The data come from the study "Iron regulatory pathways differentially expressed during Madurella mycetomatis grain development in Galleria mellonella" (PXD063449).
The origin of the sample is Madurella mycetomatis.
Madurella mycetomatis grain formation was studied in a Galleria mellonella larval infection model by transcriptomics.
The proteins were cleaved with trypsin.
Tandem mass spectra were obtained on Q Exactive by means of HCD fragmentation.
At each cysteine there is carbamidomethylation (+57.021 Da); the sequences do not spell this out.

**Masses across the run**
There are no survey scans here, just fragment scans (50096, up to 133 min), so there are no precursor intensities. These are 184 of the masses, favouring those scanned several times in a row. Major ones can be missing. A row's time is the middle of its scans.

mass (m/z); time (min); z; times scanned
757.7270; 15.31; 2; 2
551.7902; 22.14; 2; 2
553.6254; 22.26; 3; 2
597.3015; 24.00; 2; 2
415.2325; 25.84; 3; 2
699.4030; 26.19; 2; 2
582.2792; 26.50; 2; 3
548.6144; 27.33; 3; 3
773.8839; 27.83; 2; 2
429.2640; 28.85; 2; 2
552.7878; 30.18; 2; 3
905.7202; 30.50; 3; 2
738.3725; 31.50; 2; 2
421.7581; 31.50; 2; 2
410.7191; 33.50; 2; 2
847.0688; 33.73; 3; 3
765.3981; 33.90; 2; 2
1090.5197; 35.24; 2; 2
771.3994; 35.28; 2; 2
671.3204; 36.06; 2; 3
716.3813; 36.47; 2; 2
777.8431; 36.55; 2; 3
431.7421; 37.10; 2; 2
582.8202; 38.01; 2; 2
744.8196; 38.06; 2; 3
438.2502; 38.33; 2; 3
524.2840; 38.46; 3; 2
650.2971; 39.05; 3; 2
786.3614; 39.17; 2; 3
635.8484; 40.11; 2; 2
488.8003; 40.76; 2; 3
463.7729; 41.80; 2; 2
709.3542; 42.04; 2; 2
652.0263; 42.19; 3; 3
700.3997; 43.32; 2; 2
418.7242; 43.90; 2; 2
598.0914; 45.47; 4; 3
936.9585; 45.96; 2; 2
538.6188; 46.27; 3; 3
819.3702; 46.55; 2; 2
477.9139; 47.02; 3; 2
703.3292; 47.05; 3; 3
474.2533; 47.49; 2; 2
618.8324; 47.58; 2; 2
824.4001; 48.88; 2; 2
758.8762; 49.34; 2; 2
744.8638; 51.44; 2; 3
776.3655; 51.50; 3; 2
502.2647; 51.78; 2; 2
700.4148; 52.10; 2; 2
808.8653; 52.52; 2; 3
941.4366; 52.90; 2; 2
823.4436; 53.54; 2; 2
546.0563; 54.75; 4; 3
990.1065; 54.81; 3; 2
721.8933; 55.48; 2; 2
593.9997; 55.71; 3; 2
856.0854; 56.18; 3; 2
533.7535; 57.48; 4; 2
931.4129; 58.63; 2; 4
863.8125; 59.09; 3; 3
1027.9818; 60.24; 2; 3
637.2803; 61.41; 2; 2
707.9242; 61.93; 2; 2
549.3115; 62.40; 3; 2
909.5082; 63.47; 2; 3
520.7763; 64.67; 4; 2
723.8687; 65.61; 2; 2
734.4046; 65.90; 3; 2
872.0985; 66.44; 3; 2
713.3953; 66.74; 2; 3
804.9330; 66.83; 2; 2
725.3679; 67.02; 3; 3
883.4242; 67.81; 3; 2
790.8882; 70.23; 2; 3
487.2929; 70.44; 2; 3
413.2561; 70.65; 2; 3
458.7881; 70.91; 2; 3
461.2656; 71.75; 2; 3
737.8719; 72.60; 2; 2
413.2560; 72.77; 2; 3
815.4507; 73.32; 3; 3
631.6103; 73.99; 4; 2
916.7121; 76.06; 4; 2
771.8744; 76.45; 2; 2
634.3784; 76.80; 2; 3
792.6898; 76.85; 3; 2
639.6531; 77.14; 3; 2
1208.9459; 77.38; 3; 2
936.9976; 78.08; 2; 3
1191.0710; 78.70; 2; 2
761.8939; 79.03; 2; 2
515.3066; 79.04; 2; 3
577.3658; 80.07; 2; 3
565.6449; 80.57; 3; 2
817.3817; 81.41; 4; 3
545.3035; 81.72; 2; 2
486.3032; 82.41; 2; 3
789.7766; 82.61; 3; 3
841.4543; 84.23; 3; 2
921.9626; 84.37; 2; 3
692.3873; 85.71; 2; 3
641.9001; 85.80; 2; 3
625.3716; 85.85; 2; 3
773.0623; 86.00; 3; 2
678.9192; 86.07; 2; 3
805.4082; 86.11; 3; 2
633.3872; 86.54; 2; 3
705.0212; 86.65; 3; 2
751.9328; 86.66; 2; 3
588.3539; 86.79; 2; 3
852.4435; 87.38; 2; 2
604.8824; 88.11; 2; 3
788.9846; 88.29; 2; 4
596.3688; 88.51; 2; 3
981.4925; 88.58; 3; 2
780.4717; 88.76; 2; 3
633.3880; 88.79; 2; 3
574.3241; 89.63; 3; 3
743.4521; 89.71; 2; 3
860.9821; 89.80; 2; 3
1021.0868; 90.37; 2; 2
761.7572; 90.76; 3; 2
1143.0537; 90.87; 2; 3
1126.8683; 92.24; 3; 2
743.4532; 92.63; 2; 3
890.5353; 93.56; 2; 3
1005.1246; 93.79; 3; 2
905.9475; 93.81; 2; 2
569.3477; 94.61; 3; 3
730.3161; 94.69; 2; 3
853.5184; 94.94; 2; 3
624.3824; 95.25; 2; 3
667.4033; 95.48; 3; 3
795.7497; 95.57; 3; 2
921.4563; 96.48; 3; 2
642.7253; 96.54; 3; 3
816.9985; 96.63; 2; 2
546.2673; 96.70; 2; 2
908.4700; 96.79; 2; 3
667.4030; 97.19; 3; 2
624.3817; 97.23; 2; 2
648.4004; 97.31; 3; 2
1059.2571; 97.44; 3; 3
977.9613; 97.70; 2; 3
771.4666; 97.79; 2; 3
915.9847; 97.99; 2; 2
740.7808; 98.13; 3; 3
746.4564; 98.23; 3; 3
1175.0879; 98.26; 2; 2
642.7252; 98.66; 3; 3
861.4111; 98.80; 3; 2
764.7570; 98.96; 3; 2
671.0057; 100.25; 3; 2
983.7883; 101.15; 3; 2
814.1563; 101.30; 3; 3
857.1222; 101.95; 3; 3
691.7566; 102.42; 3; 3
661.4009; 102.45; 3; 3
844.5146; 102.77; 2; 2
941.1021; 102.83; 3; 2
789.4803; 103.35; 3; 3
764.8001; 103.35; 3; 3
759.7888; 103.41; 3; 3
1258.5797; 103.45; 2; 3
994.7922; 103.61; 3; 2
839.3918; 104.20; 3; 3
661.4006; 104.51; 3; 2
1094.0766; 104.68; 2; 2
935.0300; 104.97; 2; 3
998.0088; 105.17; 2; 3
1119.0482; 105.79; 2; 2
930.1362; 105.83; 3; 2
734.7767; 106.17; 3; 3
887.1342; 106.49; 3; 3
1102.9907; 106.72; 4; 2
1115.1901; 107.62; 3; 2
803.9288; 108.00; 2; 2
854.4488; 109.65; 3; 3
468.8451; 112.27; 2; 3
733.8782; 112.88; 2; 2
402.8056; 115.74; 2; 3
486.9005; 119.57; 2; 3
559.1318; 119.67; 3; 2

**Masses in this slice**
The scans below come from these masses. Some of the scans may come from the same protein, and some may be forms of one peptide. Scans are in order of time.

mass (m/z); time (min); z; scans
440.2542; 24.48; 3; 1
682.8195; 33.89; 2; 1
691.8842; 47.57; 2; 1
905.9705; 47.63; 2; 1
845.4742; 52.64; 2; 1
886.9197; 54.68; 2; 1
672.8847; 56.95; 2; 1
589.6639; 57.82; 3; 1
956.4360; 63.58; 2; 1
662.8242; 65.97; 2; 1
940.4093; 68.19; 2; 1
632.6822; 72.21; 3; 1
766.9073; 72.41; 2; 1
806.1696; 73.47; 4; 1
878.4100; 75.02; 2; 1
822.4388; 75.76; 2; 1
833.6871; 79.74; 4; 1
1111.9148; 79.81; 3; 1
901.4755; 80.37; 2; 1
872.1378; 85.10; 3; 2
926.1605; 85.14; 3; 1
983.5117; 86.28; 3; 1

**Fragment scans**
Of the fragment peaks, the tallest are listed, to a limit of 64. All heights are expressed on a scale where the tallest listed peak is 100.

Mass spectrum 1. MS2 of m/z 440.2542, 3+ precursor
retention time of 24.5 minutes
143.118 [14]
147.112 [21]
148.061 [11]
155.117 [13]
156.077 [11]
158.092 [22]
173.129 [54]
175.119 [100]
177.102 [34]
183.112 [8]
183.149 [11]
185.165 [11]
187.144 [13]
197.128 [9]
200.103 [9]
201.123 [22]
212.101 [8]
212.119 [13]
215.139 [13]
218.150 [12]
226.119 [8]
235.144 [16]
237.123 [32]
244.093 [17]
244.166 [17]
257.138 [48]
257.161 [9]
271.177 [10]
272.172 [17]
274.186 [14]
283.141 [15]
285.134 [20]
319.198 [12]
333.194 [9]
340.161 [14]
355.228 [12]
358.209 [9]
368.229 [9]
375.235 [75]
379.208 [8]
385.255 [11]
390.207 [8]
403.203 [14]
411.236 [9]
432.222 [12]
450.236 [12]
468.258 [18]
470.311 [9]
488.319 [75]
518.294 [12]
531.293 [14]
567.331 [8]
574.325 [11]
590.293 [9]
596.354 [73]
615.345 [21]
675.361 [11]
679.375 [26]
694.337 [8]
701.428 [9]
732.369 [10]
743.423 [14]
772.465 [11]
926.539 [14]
Peak identities:
175.119,y1
274.186,y2
375.235,y3
488.319,y4
701.428,y7
772.465,y8
926.539,y10
450.236,b4
732.369,b8
158.092,y1-17
257.161,y2-17
358.209,y3-17
470.311,y4-18
432.222,b4-18
237.123,a2
226.119,int. GPA
283.141,int. GPAG
ID: TYKGPAGGVITVR, 0.99

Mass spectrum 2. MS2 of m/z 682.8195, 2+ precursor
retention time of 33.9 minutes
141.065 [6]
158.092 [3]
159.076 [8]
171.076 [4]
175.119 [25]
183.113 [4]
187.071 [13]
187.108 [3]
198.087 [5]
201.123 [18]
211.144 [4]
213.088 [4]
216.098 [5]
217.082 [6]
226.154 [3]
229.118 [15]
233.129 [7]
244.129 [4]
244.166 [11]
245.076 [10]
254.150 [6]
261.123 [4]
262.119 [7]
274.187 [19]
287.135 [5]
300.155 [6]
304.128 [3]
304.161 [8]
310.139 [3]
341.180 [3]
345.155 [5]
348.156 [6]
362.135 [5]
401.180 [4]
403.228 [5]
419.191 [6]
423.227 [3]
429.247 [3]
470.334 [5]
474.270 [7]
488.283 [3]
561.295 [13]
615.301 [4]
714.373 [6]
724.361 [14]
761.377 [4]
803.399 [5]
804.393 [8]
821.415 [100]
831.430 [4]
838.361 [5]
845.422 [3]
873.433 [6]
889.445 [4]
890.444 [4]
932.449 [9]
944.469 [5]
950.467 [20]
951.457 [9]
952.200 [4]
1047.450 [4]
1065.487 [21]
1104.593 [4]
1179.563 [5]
Peak identities:
175.119,y1
304.161,y2
403.228,y3
474.270,y4
561.295,y5
724.361,y6
821.415,y7
1065.487,y9
187.071,b2
300.155,b3
158.092,y1-17
287.135,y2-17
803.399,y7-18
804.393,y7-17
932.449,y8-18
159.076,a2
201.123,int. DL-28
217.082,int. DE-28
229.118,int. DL
233.129,int. PY-28
245.076,int. DE
261.123,int. PY
348.156,int. PYS
419.191,int. PYSA
ID: ADLDEPYSAVER, 0.99

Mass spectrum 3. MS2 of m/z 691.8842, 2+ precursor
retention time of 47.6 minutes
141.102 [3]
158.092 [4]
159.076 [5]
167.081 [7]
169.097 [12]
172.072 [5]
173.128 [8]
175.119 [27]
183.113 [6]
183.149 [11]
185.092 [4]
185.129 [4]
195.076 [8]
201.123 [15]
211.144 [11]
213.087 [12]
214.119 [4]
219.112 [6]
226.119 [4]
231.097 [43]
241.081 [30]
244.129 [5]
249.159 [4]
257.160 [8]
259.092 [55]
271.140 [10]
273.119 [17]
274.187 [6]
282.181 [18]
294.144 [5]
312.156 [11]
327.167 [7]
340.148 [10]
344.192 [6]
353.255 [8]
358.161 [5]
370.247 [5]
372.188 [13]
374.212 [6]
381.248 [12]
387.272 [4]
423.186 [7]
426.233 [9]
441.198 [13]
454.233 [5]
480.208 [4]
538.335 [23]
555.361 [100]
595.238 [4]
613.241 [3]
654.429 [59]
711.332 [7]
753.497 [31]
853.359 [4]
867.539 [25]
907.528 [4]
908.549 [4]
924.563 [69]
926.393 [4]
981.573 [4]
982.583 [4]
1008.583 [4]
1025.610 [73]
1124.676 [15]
Peak identities:
175.119,y1
274.187,y2
387.272,y3
555.361,y5
654.429,y6
753.497,y7
867.539,y8
924.563,y9
1025.610,y10
1124.676,y11
259.092,b2
358.161,b3
158.092,y1-17
257.160,y2-17
370.247,y3-17
538.335,y5-17
907.528,y9-17
1008.583,y10-17
241.081,b2-18
340.148,b3-18
441.198,b4-18
613.241,b6-17
711.332,b7-18
231.097,a2
141.102,int. PA-28
159.076,int. TG
169.097,int. PA
172.072,int. GN
173.128,int. VT-28
183.113,int. VT-18
185.129,int. AL
201.123,int. VT
214.119,int. NV
271.140,int. GNV
273.119,int. TGN
282.181,int. PAL
372.188,int. VTGN
381.248,int. VPAL
ID: EEVTGNVVPALVR, 0.99

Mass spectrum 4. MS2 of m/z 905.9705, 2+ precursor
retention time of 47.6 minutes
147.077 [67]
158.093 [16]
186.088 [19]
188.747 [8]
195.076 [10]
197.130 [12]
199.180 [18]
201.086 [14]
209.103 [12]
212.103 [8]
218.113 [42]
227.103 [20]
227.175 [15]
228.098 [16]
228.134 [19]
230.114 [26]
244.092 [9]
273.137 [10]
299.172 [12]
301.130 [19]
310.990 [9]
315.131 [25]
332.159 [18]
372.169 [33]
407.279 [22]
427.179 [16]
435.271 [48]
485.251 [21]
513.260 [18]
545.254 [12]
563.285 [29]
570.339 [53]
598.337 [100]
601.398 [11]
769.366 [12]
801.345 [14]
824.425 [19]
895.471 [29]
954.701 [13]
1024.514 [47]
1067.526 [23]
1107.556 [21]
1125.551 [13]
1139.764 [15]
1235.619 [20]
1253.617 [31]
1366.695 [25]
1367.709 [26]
Peak identities:
147.077,y1
218.113,y2
332.159,y3
227.175,b2
435.271,b4
598.337,b5
824.425,b7
895.471,b8
1024.514,b9
1125.551,b10
563.285,b10^2
1253.617,b11
1366.695,b12
201.086,y2-17
315.131,y3-17
1107.556,b10-18
1235.619,b11-18
199.180,a2
407.279,a4
570.339,a5
158.093,int. NA-28
186.088,int. NA
209.103,int. AH
212.103,int. TQ-18
227.103,int. PE
228.134,int. IN
230.114,int. TQ
273.137,int. HY-28
299.172,int. INA
301.130,int. HY
372.169,int. AHY
427.179,int. PEAE
485.251,int. LAHY
1367.709,b12 M+1
ID: ILAHYPEAETQLINAQ, 0.99

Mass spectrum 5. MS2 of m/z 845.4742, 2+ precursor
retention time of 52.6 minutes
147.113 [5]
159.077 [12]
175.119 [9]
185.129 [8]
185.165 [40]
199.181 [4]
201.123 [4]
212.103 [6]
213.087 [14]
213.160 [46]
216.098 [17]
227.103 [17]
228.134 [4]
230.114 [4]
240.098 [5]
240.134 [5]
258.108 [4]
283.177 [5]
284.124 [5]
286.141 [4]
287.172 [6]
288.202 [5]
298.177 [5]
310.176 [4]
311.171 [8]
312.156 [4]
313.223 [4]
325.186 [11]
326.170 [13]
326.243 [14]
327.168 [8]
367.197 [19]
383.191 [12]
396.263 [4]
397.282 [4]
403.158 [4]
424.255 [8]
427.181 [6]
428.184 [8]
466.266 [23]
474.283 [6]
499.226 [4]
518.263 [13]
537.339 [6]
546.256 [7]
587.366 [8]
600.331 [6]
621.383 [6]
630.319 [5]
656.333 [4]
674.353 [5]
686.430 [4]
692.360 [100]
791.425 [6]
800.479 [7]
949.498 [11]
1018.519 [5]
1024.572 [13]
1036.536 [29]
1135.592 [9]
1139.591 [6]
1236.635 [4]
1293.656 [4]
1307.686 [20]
Peak identities:
147.113,y1
310.176,y2
367.197,y3
466.266,y4
692.360,y6
791.425,y7
949.498,y9
1036.536,y10
1135.592,y11
1236.635,y12
1293.656,y13
213.160,b2
326.243,b3
397.282,b4
674.353,y6-18
1018.519,y10-18
537.339,b6-18
185.165,a2
159.077,int. GT
185.129,int. LA
201.123,int. TV
212.103,int. AGT-18
227.103,int. PE
230.114,int. AGT
286.141,int. EVG
298.177,int. TVP
326.170,int. VPE
383.191,int. PEVG
546.256,int. PEVGY
ID: VILAGTVSGTVPEVGYK, 0.99

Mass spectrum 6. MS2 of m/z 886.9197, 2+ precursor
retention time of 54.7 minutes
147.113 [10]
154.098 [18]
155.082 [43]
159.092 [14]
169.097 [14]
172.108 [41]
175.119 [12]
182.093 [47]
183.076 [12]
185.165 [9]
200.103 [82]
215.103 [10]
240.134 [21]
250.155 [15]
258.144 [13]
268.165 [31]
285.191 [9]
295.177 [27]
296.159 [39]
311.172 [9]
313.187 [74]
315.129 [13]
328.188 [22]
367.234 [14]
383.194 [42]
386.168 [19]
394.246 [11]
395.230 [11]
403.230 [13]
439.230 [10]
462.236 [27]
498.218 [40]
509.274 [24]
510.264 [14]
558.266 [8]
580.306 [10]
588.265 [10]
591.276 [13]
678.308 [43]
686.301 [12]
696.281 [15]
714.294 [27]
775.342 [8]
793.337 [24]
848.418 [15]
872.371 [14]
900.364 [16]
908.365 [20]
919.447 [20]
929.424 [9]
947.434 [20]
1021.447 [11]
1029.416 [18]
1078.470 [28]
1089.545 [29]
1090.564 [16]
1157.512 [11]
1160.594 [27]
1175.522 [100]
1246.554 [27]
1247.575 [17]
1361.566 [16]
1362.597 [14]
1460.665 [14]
Peak identities:
147.113,y1
462.236,y3
591.276,y4
678.308,y5
793.337,y6
908.365,y7
1021.447,y8
1078.470,y9
1175.522,y10
588.265,y10^2
1246.554,y11
1460.665,y13
200.103,b2
313.187,b3
258.144,y2-18
1157.512,y10-18
182.093,b2-18
183.076,b2-17
295.177,b3-18
296.159,b3-17
394.246,b4-18
395.230,b4-17
509.274,b5-18
580.306,b6-18
172.108,a2
285.191,a3
155.082,int. PG
169.097,int. AP
215.103,int. VD
268.165,int. PGL
328.188,int. IVD
383.194,int. VDAP
498.218,int. PGLDD
159.092,imm W
ID: QAIVDAPGLDDSEWEK, 0.99

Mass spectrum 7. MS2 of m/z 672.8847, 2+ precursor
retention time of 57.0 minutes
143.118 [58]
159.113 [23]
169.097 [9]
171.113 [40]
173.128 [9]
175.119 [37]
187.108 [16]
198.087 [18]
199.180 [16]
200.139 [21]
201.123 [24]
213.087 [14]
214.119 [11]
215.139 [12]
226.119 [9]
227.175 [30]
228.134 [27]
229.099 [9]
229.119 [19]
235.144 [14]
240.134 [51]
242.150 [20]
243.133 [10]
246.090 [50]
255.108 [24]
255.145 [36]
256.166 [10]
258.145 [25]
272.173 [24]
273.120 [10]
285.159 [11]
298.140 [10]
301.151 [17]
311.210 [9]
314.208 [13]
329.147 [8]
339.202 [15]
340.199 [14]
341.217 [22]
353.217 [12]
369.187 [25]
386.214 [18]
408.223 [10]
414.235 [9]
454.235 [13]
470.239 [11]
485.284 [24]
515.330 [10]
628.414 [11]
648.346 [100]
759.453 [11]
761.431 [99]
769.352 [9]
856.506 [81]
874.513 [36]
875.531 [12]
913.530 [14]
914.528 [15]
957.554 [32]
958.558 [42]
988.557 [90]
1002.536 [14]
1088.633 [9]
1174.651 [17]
Peak identities:
175.119,y1
272.173,y2
386.214,y3
485.284,y4
648.346,y5
761.431,y6
874.513,y7
988.557,y8
1174.651,y10
171.113,b2
258.145,b3
255.145,y2-17
369.187,y3-17
240.134,b3-18
339.202,b4-18
143.118,a2
159.113,int. SV-28
169.097,int. SV-18
173.128,int. IS-28
187.108,int. SV
199.180,int. LI-28
200.139,int. NL-28
201.123,int. IS
214.119,int. VN
227.175,int. LI
228.134,int. NL
301.151,int. SVN
341.217,int. NLI
414.235,int. ISVN
ID: GISVNLIYVNPR, 0.99

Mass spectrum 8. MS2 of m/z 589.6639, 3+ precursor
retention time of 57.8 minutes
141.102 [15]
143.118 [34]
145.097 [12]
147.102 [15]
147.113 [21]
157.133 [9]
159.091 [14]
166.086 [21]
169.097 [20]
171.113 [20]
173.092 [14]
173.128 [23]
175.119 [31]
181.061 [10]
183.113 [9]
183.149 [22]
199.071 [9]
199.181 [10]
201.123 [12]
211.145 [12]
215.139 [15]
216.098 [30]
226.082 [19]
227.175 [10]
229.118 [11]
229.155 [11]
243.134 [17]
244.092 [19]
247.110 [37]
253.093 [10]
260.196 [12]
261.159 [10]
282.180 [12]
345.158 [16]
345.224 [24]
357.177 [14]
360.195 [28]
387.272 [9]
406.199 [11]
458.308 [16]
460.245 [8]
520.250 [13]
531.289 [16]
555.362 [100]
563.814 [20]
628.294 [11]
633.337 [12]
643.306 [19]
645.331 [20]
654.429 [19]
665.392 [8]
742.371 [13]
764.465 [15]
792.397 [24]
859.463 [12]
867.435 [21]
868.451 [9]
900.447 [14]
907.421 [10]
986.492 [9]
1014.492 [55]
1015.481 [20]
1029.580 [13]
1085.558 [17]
Compared with scan 3, this peptide measures about 384.22 Da heavier. Recurring here: scan 3's y1, y3, y5 and y6. Shifted by that mass: scan 3's b2 to 643.306 (b5 here), b3 to 742.371 (b6 here).
Peak identities:
175.119,y1
387.272,y3
458.308,y4
555.362,y5
654.429,y6
229.118,b2
643.306,b5
742.371,b6
900.447,b8
1014.492,b9
201.123,a2
986.492,a9
282.180,int. PAL
ID: DIREEVTGNVVPALVR, 0.99

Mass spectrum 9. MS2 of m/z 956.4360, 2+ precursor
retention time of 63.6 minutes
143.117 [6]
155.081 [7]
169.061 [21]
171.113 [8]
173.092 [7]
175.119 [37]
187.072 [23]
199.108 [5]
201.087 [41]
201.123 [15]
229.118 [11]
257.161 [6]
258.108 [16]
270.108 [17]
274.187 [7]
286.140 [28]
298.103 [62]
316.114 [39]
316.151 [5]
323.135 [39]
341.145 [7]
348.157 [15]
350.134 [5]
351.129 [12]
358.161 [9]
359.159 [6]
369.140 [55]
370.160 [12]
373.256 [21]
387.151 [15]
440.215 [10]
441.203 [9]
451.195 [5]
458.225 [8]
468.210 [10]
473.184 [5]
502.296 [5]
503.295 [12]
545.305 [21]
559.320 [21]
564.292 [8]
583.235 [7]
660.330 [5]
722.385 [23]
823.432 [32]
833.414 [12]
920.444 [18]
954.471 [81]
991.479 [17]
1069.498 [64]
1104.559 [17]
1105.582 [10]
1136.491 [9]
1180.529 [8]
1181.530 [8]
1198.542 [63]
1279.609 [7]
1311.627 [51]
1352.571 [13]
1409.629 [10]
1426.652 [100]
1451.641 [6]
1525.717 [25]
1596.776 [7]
Peak identities:
175.119,y1
274.187,y2
373.256,y3
502.296,y4
559.320,y5
722.385,y6
823.432,y7
954.471,y8
1069.498,y9
1198.542,y10
1311.627,y11
1426.652,y12
1525.717,y13
187.072,b2
316.114,b3
387.151,b4
257.161,y2-17
1180.529,y10-18
1409.629,y12-17
169.061,b2-18
298.103,b3-18
369.140,b4-18
468.210,b5-18
583.235,b6-18
359.159,a4
143.117,int. AV-28
171.113,int. AV
173.092,int. EA-28
201.087,int. EA
201.123,int. DL-28
229.118,int. DL
258.108,int. GEA
286.140,int. AVD
350.134,int. YGE
358.161,int. DLE
1181.530,y10-18 M+1
ID: EGEAVDLEDMTYGEVVR, 0.99
Likely co-fragmented peptide: GHQGAIWTVDVDPTSTVLASGSADNTIR (3+, m/z 956.81): y4 503.295, b6 564.292, y8 833.414, y9 920.444, y10 991.479, y11 1104.559, b12 1279.609

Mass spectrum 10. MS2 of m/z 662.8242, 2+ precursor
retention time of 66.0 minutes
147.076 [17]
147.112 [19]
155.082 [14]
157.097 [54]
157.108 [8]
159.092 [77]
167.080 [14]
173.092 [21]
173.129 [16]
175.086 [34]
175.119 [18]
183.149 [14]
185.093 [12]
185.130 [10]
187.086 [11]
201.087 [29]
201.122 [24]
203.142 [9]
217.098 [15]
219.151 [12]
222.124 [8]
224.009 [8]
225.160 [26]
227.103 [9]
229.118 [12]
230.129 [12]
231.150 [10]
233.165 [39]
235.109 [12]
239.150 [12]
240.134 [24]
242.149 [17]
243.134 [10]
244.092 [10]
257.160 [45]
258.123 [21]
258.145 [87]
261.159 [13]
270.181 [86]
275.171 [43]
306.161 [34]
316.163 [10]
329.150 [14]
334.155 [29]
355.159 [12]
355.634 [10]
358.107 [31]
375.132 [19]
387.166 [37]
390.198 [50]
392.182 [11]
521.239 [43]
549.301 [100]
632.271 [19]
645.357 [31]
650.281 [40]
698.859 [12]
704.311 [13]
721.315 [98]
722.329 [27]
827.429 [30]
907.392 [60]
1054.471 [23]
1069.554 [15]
Peak identities:
147.112,y1
275.171,y2
390.198,y3
521.239,y4
650.281,y5
721.315,y6
907.392,y7
1054.471,y8
157.097,b2
270.181,b3
257.160,y2-18
258.145,y2-17
632.271,y5-18
173.092,int. AE-28
201.087,int. AE
230.129,int. WA-28
233.165,int. LF-28
244.092,int. DQ
258.123,int. WA
261.159,int. LF
306.161,int. FW-28
334.155,int. FW
375.132,int. MDQ
387.166,int. WAE
159.092,imm W
ID: GVLFWAEMDQK via the M+1 peak, 0.99

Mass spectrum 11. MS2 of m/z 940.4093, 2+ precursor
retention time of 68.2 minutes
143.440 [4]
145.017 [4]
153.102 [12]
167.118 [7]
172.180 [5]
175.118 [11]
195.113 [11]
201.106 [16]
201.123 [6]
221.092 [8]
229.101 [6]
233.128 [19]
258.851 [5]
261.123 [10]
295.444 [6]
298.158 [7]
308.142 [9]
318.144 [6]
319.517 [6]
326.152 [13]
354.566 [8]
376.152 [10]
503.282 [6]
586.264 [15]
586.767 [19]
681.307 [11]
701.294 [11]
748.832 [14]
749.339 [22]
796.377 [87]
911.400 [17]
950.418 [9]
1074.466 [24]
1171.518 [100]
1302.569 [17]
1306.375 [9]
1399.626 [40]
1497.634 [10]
Peak identities:
175.118,y1
796.377,y7
911.400,y8
1074.466,y9
1171.518,y10
586.264,y10^2
1302.569,y11
1399.626,y12
748.832,y13^2
221.092,b2
167.118,int. PP-28
195.113,int. PP
201.106,int. PM-28
229.101,int. PM
233.128,int. YP-28
261.123,int. YP
318.144,int. GYP
326.152,int. PPM
376.152,int. PYD
701.294,int. PPMPYD
586.767,y10^2 M+1
749.339,y13^2 M+1
ID: YGYPPMPYDGCLFGSR, 0.99

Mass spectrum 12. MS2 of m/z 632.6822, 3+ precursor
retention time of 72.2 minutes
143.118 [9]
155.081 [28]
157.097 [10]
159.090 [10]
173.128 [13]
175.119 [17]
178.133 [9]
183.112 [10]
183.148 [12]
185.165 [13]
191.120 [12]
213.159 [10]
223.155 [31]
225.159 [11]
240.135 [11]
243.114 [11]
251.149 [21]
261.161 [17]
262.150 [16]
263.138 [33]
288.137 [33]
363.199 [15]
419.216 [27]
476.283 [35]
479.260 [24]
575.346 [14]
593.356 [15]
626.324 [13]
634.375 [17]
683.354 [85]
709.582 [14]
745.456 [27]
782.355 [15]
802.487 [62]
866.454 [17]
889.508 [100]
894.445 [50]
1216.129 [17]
Peak identities:
175.119,y1
262.150,y2
363.199,y3
476.283,y4
575.346,y5
745.456,y7
802.487,y8
889.508,y9
251.149,b2
479.260,b4
240.135,b4^2
626.324,b5
683.354,b6
419.216,b8^2
894.445,b9
223.155,a2
866.454,a9
155.081,int. GP
157.097,int. GV
185.165,int. VL-28
213.159,int. VL
ID: HILDFGPGGISGLGVLTSR, 0.99

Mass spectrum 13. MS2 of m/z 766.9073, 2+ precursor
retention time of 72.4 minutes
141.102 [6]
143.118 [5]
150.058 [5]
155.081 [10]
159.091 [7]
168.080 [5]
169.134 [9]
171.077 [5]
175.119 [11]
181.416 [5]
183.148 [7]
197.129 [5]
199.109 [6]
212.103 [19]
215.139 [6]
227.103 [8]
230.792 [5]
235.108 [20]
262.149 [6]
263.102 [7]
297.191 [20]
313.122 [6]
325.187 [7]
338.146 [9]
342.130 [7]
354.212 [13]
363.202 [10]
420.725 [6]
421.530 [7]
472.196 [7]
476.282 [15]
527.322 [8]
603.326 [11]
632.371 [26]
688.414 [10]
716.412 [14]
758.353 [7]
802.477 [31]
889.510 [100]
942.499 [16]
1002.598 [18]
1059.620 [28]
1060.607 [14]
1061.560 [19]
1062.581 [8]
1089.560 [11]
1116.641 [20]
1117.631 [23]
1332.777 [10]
Relative to scan 12, the neutral mass is about 363.22 Da lighter. The peaks in common include scan 12's y1, y2, y3, y4, y8 and y9. Moved by the same mass: that scan's b5 to 263.102 (b2 here).
Peak identities:
175.119,y1
262.149,y2
363.202,y3
476.282,y4
632.371,y6
802.477,y8
889.510,y9
1002.598,y10
1059.620,y11
1116.641,y12
263.102,b2
235.108,a2
155.081,int. GP
197.129,int. LT-18
212.103,int. GPG
215.139,int. LT
325.187,int. PGGI
ID: DFGPGGISGLGVLTSR, 0.99

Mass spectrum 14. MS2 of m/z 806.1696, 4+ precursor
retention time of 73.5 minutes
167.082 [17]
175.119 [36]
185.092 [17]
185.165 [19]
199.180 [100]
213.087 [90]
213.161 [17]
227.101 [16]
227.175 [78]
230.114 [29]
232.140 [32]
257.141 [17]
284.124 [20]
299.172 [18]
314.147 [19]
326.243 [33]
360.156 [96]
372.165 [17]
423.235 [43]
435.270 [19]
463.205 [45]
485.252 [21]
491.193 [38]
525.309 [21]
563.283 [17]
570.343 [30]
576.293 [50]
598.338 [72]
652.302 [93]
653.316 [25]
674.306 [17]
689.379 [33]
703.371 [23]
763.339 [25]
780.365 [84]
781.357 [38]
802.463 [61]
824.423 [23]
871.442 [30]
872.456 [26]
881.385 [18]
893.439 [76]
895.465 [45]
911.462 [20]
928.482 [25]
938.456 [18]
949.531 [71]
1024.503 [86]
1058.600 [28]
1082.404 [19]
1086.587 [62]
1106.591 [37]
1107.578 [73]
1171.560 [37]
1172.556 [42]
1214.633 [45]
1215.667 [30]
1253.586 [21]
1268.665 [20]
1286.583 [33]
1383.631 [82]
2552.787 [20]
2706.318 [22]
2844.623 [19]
Peak identities:
175.119,y1
463.205,y3
576.293,y4
689.379,y5
802.463,y6
949.531,y7
1086.587,y8
1214.633,y9
871.442,y14^2
227.175,b2
435.270,b4
598.338,b5
824.423,b7
895.465,b8
1024.503,b9
563.283,b10^2
199.180,a2
570.343,a5
299.172,int. INA
314.147,int. NAQ
372.165,int. AHY
485.252,int. LAHY
ID: ILAHYPEAETQLINAQDVQHFLLLCQR via the M+1 peak, 0.98

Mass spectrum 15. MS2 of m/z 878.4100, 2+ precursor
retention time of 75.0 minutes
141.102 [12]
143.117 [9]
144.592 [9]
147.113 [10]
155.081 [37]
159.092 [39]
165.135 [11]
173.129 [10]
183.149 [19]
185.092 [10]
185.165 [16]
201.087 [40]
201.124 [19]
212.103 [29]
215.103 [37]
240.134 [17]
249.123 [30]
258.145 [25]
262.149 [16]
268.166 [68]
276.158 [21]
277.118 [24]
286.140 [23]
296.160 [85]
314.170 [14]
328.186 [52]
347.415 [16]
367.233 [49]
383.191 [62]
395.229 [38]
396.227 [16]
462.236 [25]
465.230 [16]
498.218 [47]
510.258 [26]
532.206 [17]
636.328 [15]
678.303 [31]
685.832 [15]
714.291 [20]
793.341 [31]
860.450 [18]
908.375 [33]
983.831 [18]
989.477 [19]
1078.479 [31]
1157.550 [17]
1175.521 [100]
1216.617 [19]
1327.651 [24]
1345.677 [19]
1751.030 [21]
Relative to scan 6, this peptide measures about 17.02 Da lighter. Shared peaks include that scan's y1, y3, y5, y6, y7, y9 and y10. Shifted by that mass: scan 6's b3 to 296.160.
Peak identities:
147.113,y1
276.158,y2
462.236,y3
678.303,y5
793.341,y6
908.375,y7
1078.479,y9
1175.521,y10
296.160,b3
395.229,b4
510.258,b5
258.145,y2-18
155.081,a2
268.166,a3
367.233,a4
215.103,int. VD
286.140,int. VDA
328.186,int. IVD
383.191,int. VDAP
498.218,int. PGLDD
532.206,int. SEWE
159.092,imm W
ID: [Gln->pyro-Glu]-QAIVDAPGLDDSEWEK, 0.99

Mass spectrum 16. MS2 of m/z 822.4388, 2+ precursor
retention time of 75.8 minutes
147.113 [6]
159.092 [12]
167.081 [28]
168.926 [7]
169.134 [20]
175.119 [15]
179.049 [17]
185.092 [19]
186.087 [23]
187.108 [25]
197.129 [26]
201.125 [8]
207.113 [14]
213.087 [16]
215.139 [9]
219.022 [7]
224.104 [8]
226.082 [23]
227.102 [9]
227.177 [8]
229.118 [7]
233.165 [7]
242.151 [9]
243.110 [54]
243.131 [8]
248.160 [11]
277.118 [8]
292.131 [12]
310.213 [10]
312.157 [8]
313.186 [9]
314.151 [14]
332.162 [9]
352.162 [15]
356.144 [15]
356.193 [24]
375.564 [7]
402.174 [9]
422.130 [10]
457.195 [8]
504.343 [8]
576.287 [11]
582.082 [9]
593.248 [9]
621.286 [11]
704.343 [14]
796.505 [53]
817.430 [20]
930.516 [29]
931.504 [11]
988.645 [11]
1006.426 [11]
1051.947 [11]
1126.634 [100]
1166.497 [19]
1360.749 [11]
Peak identities:
175.119,y1
576.287,y5
704.343,y6
817.430,y7
930.516,y8
1126.634,y10
186.087,b2
352.162,b4-18
310.213,int. PVI
314.151,int. PSF-18
332.162,int. PSF
402.174,int. WTGG
159.092,imm W
ID: ANPSFPVILQWTGGR via the M+1 peak, 0.99

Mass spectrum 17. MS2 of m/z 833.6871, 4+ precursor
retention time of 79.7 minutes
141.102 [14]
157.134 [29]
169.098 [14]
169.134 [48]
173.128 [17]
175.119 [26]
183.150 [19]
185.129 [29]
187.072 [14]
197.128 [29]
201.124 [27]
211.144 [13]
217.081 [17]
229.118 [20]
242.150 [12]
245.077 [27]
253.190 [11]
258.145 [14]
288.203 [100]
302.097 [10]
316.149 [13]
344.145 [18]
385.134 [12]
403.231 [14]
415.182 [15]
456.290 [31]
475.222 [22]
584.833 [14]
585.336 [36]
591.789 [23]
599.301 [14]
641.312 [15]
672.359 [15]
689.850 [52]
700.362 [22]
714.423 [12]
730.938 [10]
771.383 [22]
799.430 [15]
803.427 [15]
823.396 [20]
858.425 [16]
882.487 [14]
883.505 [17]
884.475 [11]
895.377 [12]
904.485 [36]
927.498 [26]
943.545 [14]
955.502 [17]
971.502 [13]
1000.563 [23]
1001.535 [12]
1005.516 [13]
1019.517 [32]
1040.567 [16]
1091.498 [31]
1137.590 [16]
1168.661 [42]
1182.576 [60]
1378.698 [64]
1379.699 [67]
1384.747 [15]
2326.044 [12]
Peak identities:
175.119,y1
288.203,y2
403.231,y3
803.427,y7
904.485,y8
1019.517,y9
1182.576,y10
591.789,y10^2
1378.698,y12
689.850,y12^2
185.129,b2
599.301,b6
955.502,b9
672.359,y6-17
157.134,a2
258.145,int. SLG
302.097,int. GED
316.149,int. DIS
415.182,int. IGED
475.222,int. PVYD
1379.699,y12 M+1
ID: ALIGEDLKDISIDAESLGIPVYDTNTGKDIR, 0.90

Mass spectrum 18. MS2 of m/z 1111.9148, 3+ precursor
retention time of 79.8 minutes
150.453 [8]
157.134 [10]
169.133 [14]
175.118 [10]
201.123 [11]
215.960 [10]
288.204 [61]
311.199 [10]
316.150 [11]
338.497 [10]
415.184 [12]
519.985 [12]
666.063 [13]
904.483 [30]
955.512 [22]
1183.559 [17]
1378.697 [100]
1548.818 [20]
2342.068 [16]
Peak identities:
175.118,y1
288.204,y2
904.483,y8
1378.697,y12
1548.818,y14
955.512,b9
157.134,a2
201.123,int. IS
316.150,int. DIS
415.184,int. IGED
ID: ALIGEDLKDISIDAESLGIPVYDTNTGKDIR via the M+2 peak, 0.60

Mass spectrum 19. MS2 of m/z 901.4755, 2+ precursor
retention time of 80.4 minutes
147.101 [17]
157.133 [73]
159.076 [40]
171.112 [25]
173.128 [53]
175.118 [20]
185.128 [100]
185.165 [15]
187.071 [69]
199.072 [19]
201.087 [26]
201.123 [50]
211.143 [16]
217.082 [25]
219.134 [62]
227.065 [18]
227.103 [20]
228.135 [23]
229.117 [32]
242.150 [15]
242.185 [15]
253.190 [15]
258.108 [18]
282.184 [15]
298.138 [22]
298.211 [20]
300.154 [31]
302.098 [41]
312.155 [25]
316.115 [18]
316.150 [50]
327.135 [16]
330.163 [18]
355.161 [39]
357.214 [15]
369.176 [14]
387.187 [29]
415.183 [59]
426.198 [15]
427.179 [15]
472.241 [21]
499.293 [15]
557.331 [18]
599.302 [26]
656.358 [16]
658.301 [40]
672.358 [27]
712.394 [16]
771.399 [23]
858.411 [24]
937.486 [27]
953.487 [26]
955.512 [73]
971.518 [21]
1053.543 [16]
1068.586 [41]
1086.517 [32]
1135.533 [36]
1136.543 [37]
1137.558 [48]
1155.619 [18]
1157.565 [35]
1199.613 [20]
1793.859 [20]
Compared with scan 17, this peptide measures about 1529.78 Da lighter. Shared peaks include scan 17's b2, b6 and b9.
Peak identities:
219.134,y2
185.128,b2
298.211,b3
599.302,b6
712.394,b7
955.512,b9
1068.586,b10
1155.619,b11
201.123,y2-18
330.163,y3-18
937.486,b9-18
157.133,a2
298.138,int. DIS-18
300.154,int. IGE
302.098,int. GED
316.115,int. DAE
316.150,int. DIS
357.214,int. DLK
387.187,int. SIDA
415.183,int. IGED
472.241,int. DLKD
ID: ALIGEDLKDISIDAESL, 0.99

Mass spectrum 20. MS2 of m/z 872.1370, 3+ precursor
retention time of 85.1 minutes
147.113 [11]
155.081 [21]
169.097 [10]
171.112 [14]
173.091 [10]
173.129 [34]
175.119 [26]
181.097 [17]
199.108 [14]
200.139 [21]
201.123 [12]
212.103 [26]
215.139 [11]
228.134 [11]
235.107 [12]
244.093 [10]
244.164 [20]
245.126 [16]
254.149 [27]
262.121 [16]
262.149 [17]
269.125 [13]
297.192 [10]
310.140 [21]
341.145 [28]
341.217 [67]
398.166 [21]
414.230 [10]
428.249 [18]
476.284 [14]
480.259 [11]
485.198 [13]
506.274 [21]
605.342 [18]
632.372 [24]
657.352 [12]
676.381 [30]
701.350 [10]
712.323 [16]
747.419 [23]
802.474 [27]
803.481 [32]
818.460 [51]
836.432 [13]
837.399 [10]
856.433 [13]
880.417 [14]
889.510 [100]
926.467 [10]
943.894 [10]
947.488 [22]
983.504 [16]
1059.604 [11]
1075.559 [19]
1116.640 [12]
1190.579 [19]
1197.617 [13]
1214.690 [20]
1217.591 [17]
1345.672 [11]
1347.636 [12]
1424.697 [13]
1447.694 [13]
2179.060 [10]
Compared with scan 12, the neutral mass is about 718.36 Da heavier. The peaks in common include scan 12's y1, y2, y4, y8 and y9. Shifted by that mass: that scan's b4 to 1197.617 (b12 here).
Peak identities:
175.119,y1
262.149,y2
476.284,y4
632.372,y6
802.474,y8
889.510,y9
1059.604,y11
1116.640,y12
173.091,b2
856.433,b9
1197.617,b12
701.350,b14^2
245.126,y2-17
155.081,b2-18
254.149,b3-18
926.467,b20-18^2
244.164,a3
212.103,int. GPG
228.134,int. GGI
269.125,int. GPGG
ID: ATVFAGATHILDFGPGGISGLGVLTSR, 0.90

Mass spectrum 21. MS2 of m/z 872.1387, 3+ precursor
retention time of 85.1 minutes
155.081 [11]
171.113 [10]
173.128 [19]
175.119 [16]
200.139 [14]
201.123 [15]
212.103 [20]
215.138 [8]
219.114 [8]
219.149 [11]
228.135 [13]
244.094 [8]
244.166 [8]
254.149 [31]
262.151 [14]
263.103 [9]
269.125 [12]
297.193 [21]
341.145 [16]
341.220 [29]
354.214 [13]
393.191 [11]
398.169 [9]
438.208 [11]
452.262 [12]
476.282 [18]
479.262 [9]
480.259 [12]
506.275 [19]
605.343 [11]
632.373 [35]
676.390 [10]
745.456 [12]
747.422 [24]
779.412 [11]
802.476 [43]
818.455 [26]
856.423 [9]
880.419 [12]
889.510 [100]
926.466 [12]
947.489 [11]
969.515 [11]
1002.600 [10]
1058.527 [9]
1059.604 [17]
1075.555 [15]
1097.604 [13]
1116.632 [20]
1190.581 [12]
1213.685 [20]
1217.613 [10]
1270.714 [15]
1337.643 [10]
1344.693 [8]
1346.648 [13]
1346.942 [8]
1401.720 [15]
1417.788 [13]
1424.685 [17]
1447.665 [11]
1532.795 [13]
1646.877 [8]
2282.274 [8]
Same precursor as scan 20 and at about the same time. The peaks in common include scan 20's y1, y2, y4, y6, y8, y9, y11 and y12.
Peak identities:
175.119,y1
262.151,y2
476.282,y4
632.373,y6
745.456,y7
802.476,y8
889.510,y9
1002.600,y10
1059.604,y11
1116.632,y12
1213.685,y13
1270.714,y14
1417.788,y15
1532.795,y16
856.423,b9
969.515,b10
1344.693,b13
1401.720,b14
155.081,b2-18
254.149,b3-18
926.466,b20-18^2
244.166,a3
171.113,int. GI
173.128,int. TV-28
201.123,int. TV
212.103,int. GPG
215.138,int. LT
219.114,int. FA
228.135,int. GGI
263.103,int. DF
269.125,int. GPGG
479.262,int. HILD
ID: ATVFAGATHILDFGPGGISGLGVLTSR, 0.99

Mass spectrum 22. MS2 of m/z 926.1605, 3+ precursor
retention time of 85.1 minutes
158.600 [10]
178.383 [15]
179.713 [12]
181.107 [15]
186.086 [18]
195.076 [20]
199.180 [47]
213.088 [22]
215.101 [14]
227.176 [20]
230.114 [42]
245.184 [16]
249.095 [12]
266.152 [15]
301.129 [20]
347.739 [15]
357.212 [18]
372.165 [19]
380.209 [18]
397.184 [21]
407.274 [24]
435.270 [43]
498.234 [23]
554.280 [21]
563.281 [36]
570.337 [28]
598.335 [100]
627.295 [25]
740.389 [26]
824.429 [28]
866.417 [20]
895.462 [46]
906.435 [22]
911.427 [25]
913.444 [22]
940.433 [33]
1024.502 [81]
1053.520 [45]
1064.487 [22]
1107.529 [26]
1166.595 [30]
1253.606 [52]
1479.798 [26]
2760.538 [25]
Against scan 4, the neutral mass is about 965.53 Da heavier. Shared peaks include scan 4's b2, b4, b5, b7, b8, b9, b10^2 and b11.
Peak identities:
245.184,y2
227.176,b2
435.270,b4
598.335,b5
824.429,b7
895.462,b8
1024.502,b9
563.281,b10^2
1253.606,b11
1479.798,b13
740.389,b13^2
1107.529,b10-18
554.280,b10-18^2
199.180,a2
407.274,a4
570.337,a5
186.086,int. NA
215.101,int. DV
230.114,int. TQ
301.129,int. HY
372.165,int. AHY
ID: ILAHYPEAETQLINAQDVQHFLLL, 0.90

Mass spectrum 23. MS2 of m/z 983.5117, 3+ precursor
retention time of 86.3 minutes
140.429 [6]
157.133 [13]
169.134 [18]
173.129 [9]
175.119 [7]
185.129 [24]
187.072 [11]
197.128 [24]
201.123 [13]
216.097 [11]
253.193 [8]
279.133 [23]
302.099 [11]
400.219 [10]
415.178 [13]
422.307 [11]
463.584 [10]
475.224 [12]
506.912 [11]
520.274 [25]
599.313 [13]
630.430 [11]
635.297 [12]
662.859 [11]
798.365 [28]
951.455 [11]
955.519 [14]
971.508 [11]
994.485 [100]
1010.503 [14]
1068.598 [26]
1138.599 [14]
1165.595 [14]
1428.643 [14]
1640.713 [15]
Peak identities:
520.274,y5
635.297,y6
798.365,y7
994.485,y9
185.129,b2
599.313,b6
955.519,b9
1068.598,b10
1138.599,b11-17
157.133,a2
169.134,int. PV-28
173.129,int. IS-28
187.072,int. GE
197.128,int. PV
201.123,int. IS
216.097,int. TN
302.099,int. GED
ID: ALIGEDLKDISIDAESLGIPVYDTNTGK via the M+1 peak, 0.90

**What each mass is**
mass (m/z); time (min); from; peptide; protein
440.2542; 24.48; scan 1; TYKGPAGGVITVR; Fatty acid synthase subunit beta (A0A175W241)
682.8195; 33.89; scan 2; ADLDEPYSAVER; Fatty acid synthase subunit beta (A0A175W241)
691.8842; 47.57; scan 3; EEVTGNVVPALVR; Fatty acid synthase subunit beta (A0A175W241)
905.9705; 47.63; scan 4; ILAHYPEAETQLINAQ; Fatty acid synthase subunit beta (A0A175W241)
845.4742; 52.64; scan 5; VILAGTVSGTVPEVGYK; Fatty acid synthase subunit beta (A0A175W241)
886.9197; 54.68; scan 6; QAIVDAPGLDDSEWEK; Fatty acid synthase subunit beta (A0A175W241)
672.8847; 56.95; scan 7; GISVNLIYVNPR; Fatty acid synthase subunit beta (A0A175W241)
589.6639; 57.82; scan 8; DIREEVTGNVVPALVR; Fatty acid synthase subunit beta (A0A175W241)
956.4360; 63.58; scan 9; EGEAVDLEDMTYGEVVR; Fatty acid synthase subunit beta (A0A175W241)
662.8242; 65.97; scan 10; GVLFWAEMDQK via the M+1 peak; Fatty acid synthase subunit beta (A0A175W241)
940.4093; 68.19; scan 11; YGYPPMPYDGCLFGSR; Fatty acid synthase subunit beta (A0A175W241)
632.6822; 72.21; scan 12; HILDFGPGGISGLGVLTSR; Fatty acid synthase subunit beta (A0A175W241)
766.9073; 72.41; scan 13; DFGPGGISGLGVLTSR; Fatty acid synthase subunit beta (A0A175W241)
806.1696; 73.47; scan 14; ILAHYPEAETQLINAQDVQHFLLLCQR via the M+1 peak; Fatty acid synthase subunit beta (A0A175W241)
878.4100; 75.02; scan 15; [Gln->pyro-Glu]-QAIVDAPGLDDSEWEK; Fatty acid synthase subunit beta (A0A175W241)
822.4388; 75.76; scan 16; ANPSFPVILQWTGGR via the M+1 peak; Fatty acid synthase subunit beta (A0A175W241)
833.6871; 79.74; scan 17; ALIGEDLKDISIDAESLGIPVYDTNTGKDIR; Fatty acid synthase subunit beta (A0A175W241)
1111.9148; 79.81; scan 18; ALIGEDLKDISIDAESLGIPVYDTNTGKDIR via the M+2 peak (uncertain); Fatty acid synthase subunit beta (A0A175W241), if the peptide is right
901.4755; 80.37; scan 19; ALIGEDLKDISIDAESL; Fatty acid synthase subunit beta (A0A175W241)
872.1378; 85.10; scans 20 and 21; ATVFAGATHILDFGPGGISGLGVLTSR; Fatty acid synthase subunit beta (A0A175W241)
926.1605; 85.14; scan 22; ILAHYPEAETQLINAQDVQHFLLL; Fatty acid synthase subunit beta (A0A175W241)
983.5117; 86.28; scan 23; ALIGEDLKDISIDAESLGIPVYDTNTGK via the M+1 peak; Fatty acid synthase subunit beta (A0A175W241)

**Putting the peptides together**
- Scans 1, 2, 3, 4, 5, 6, 7, 8, 9, 10, 11, 12, 13, 14, 15, 16, 17, 19, 20, 21, 22 and 23: 20 peptides of Fatty acid synthase subunit beta (MMYC01_208574, A0A175W241). These scans cover residues 449-492, 504-530, 539-555, 658-669, 734-748, 801-816, 831-859, 873-883, 915-931 and 979-1017 of its 2123 residues. Scan 18 may belong here too.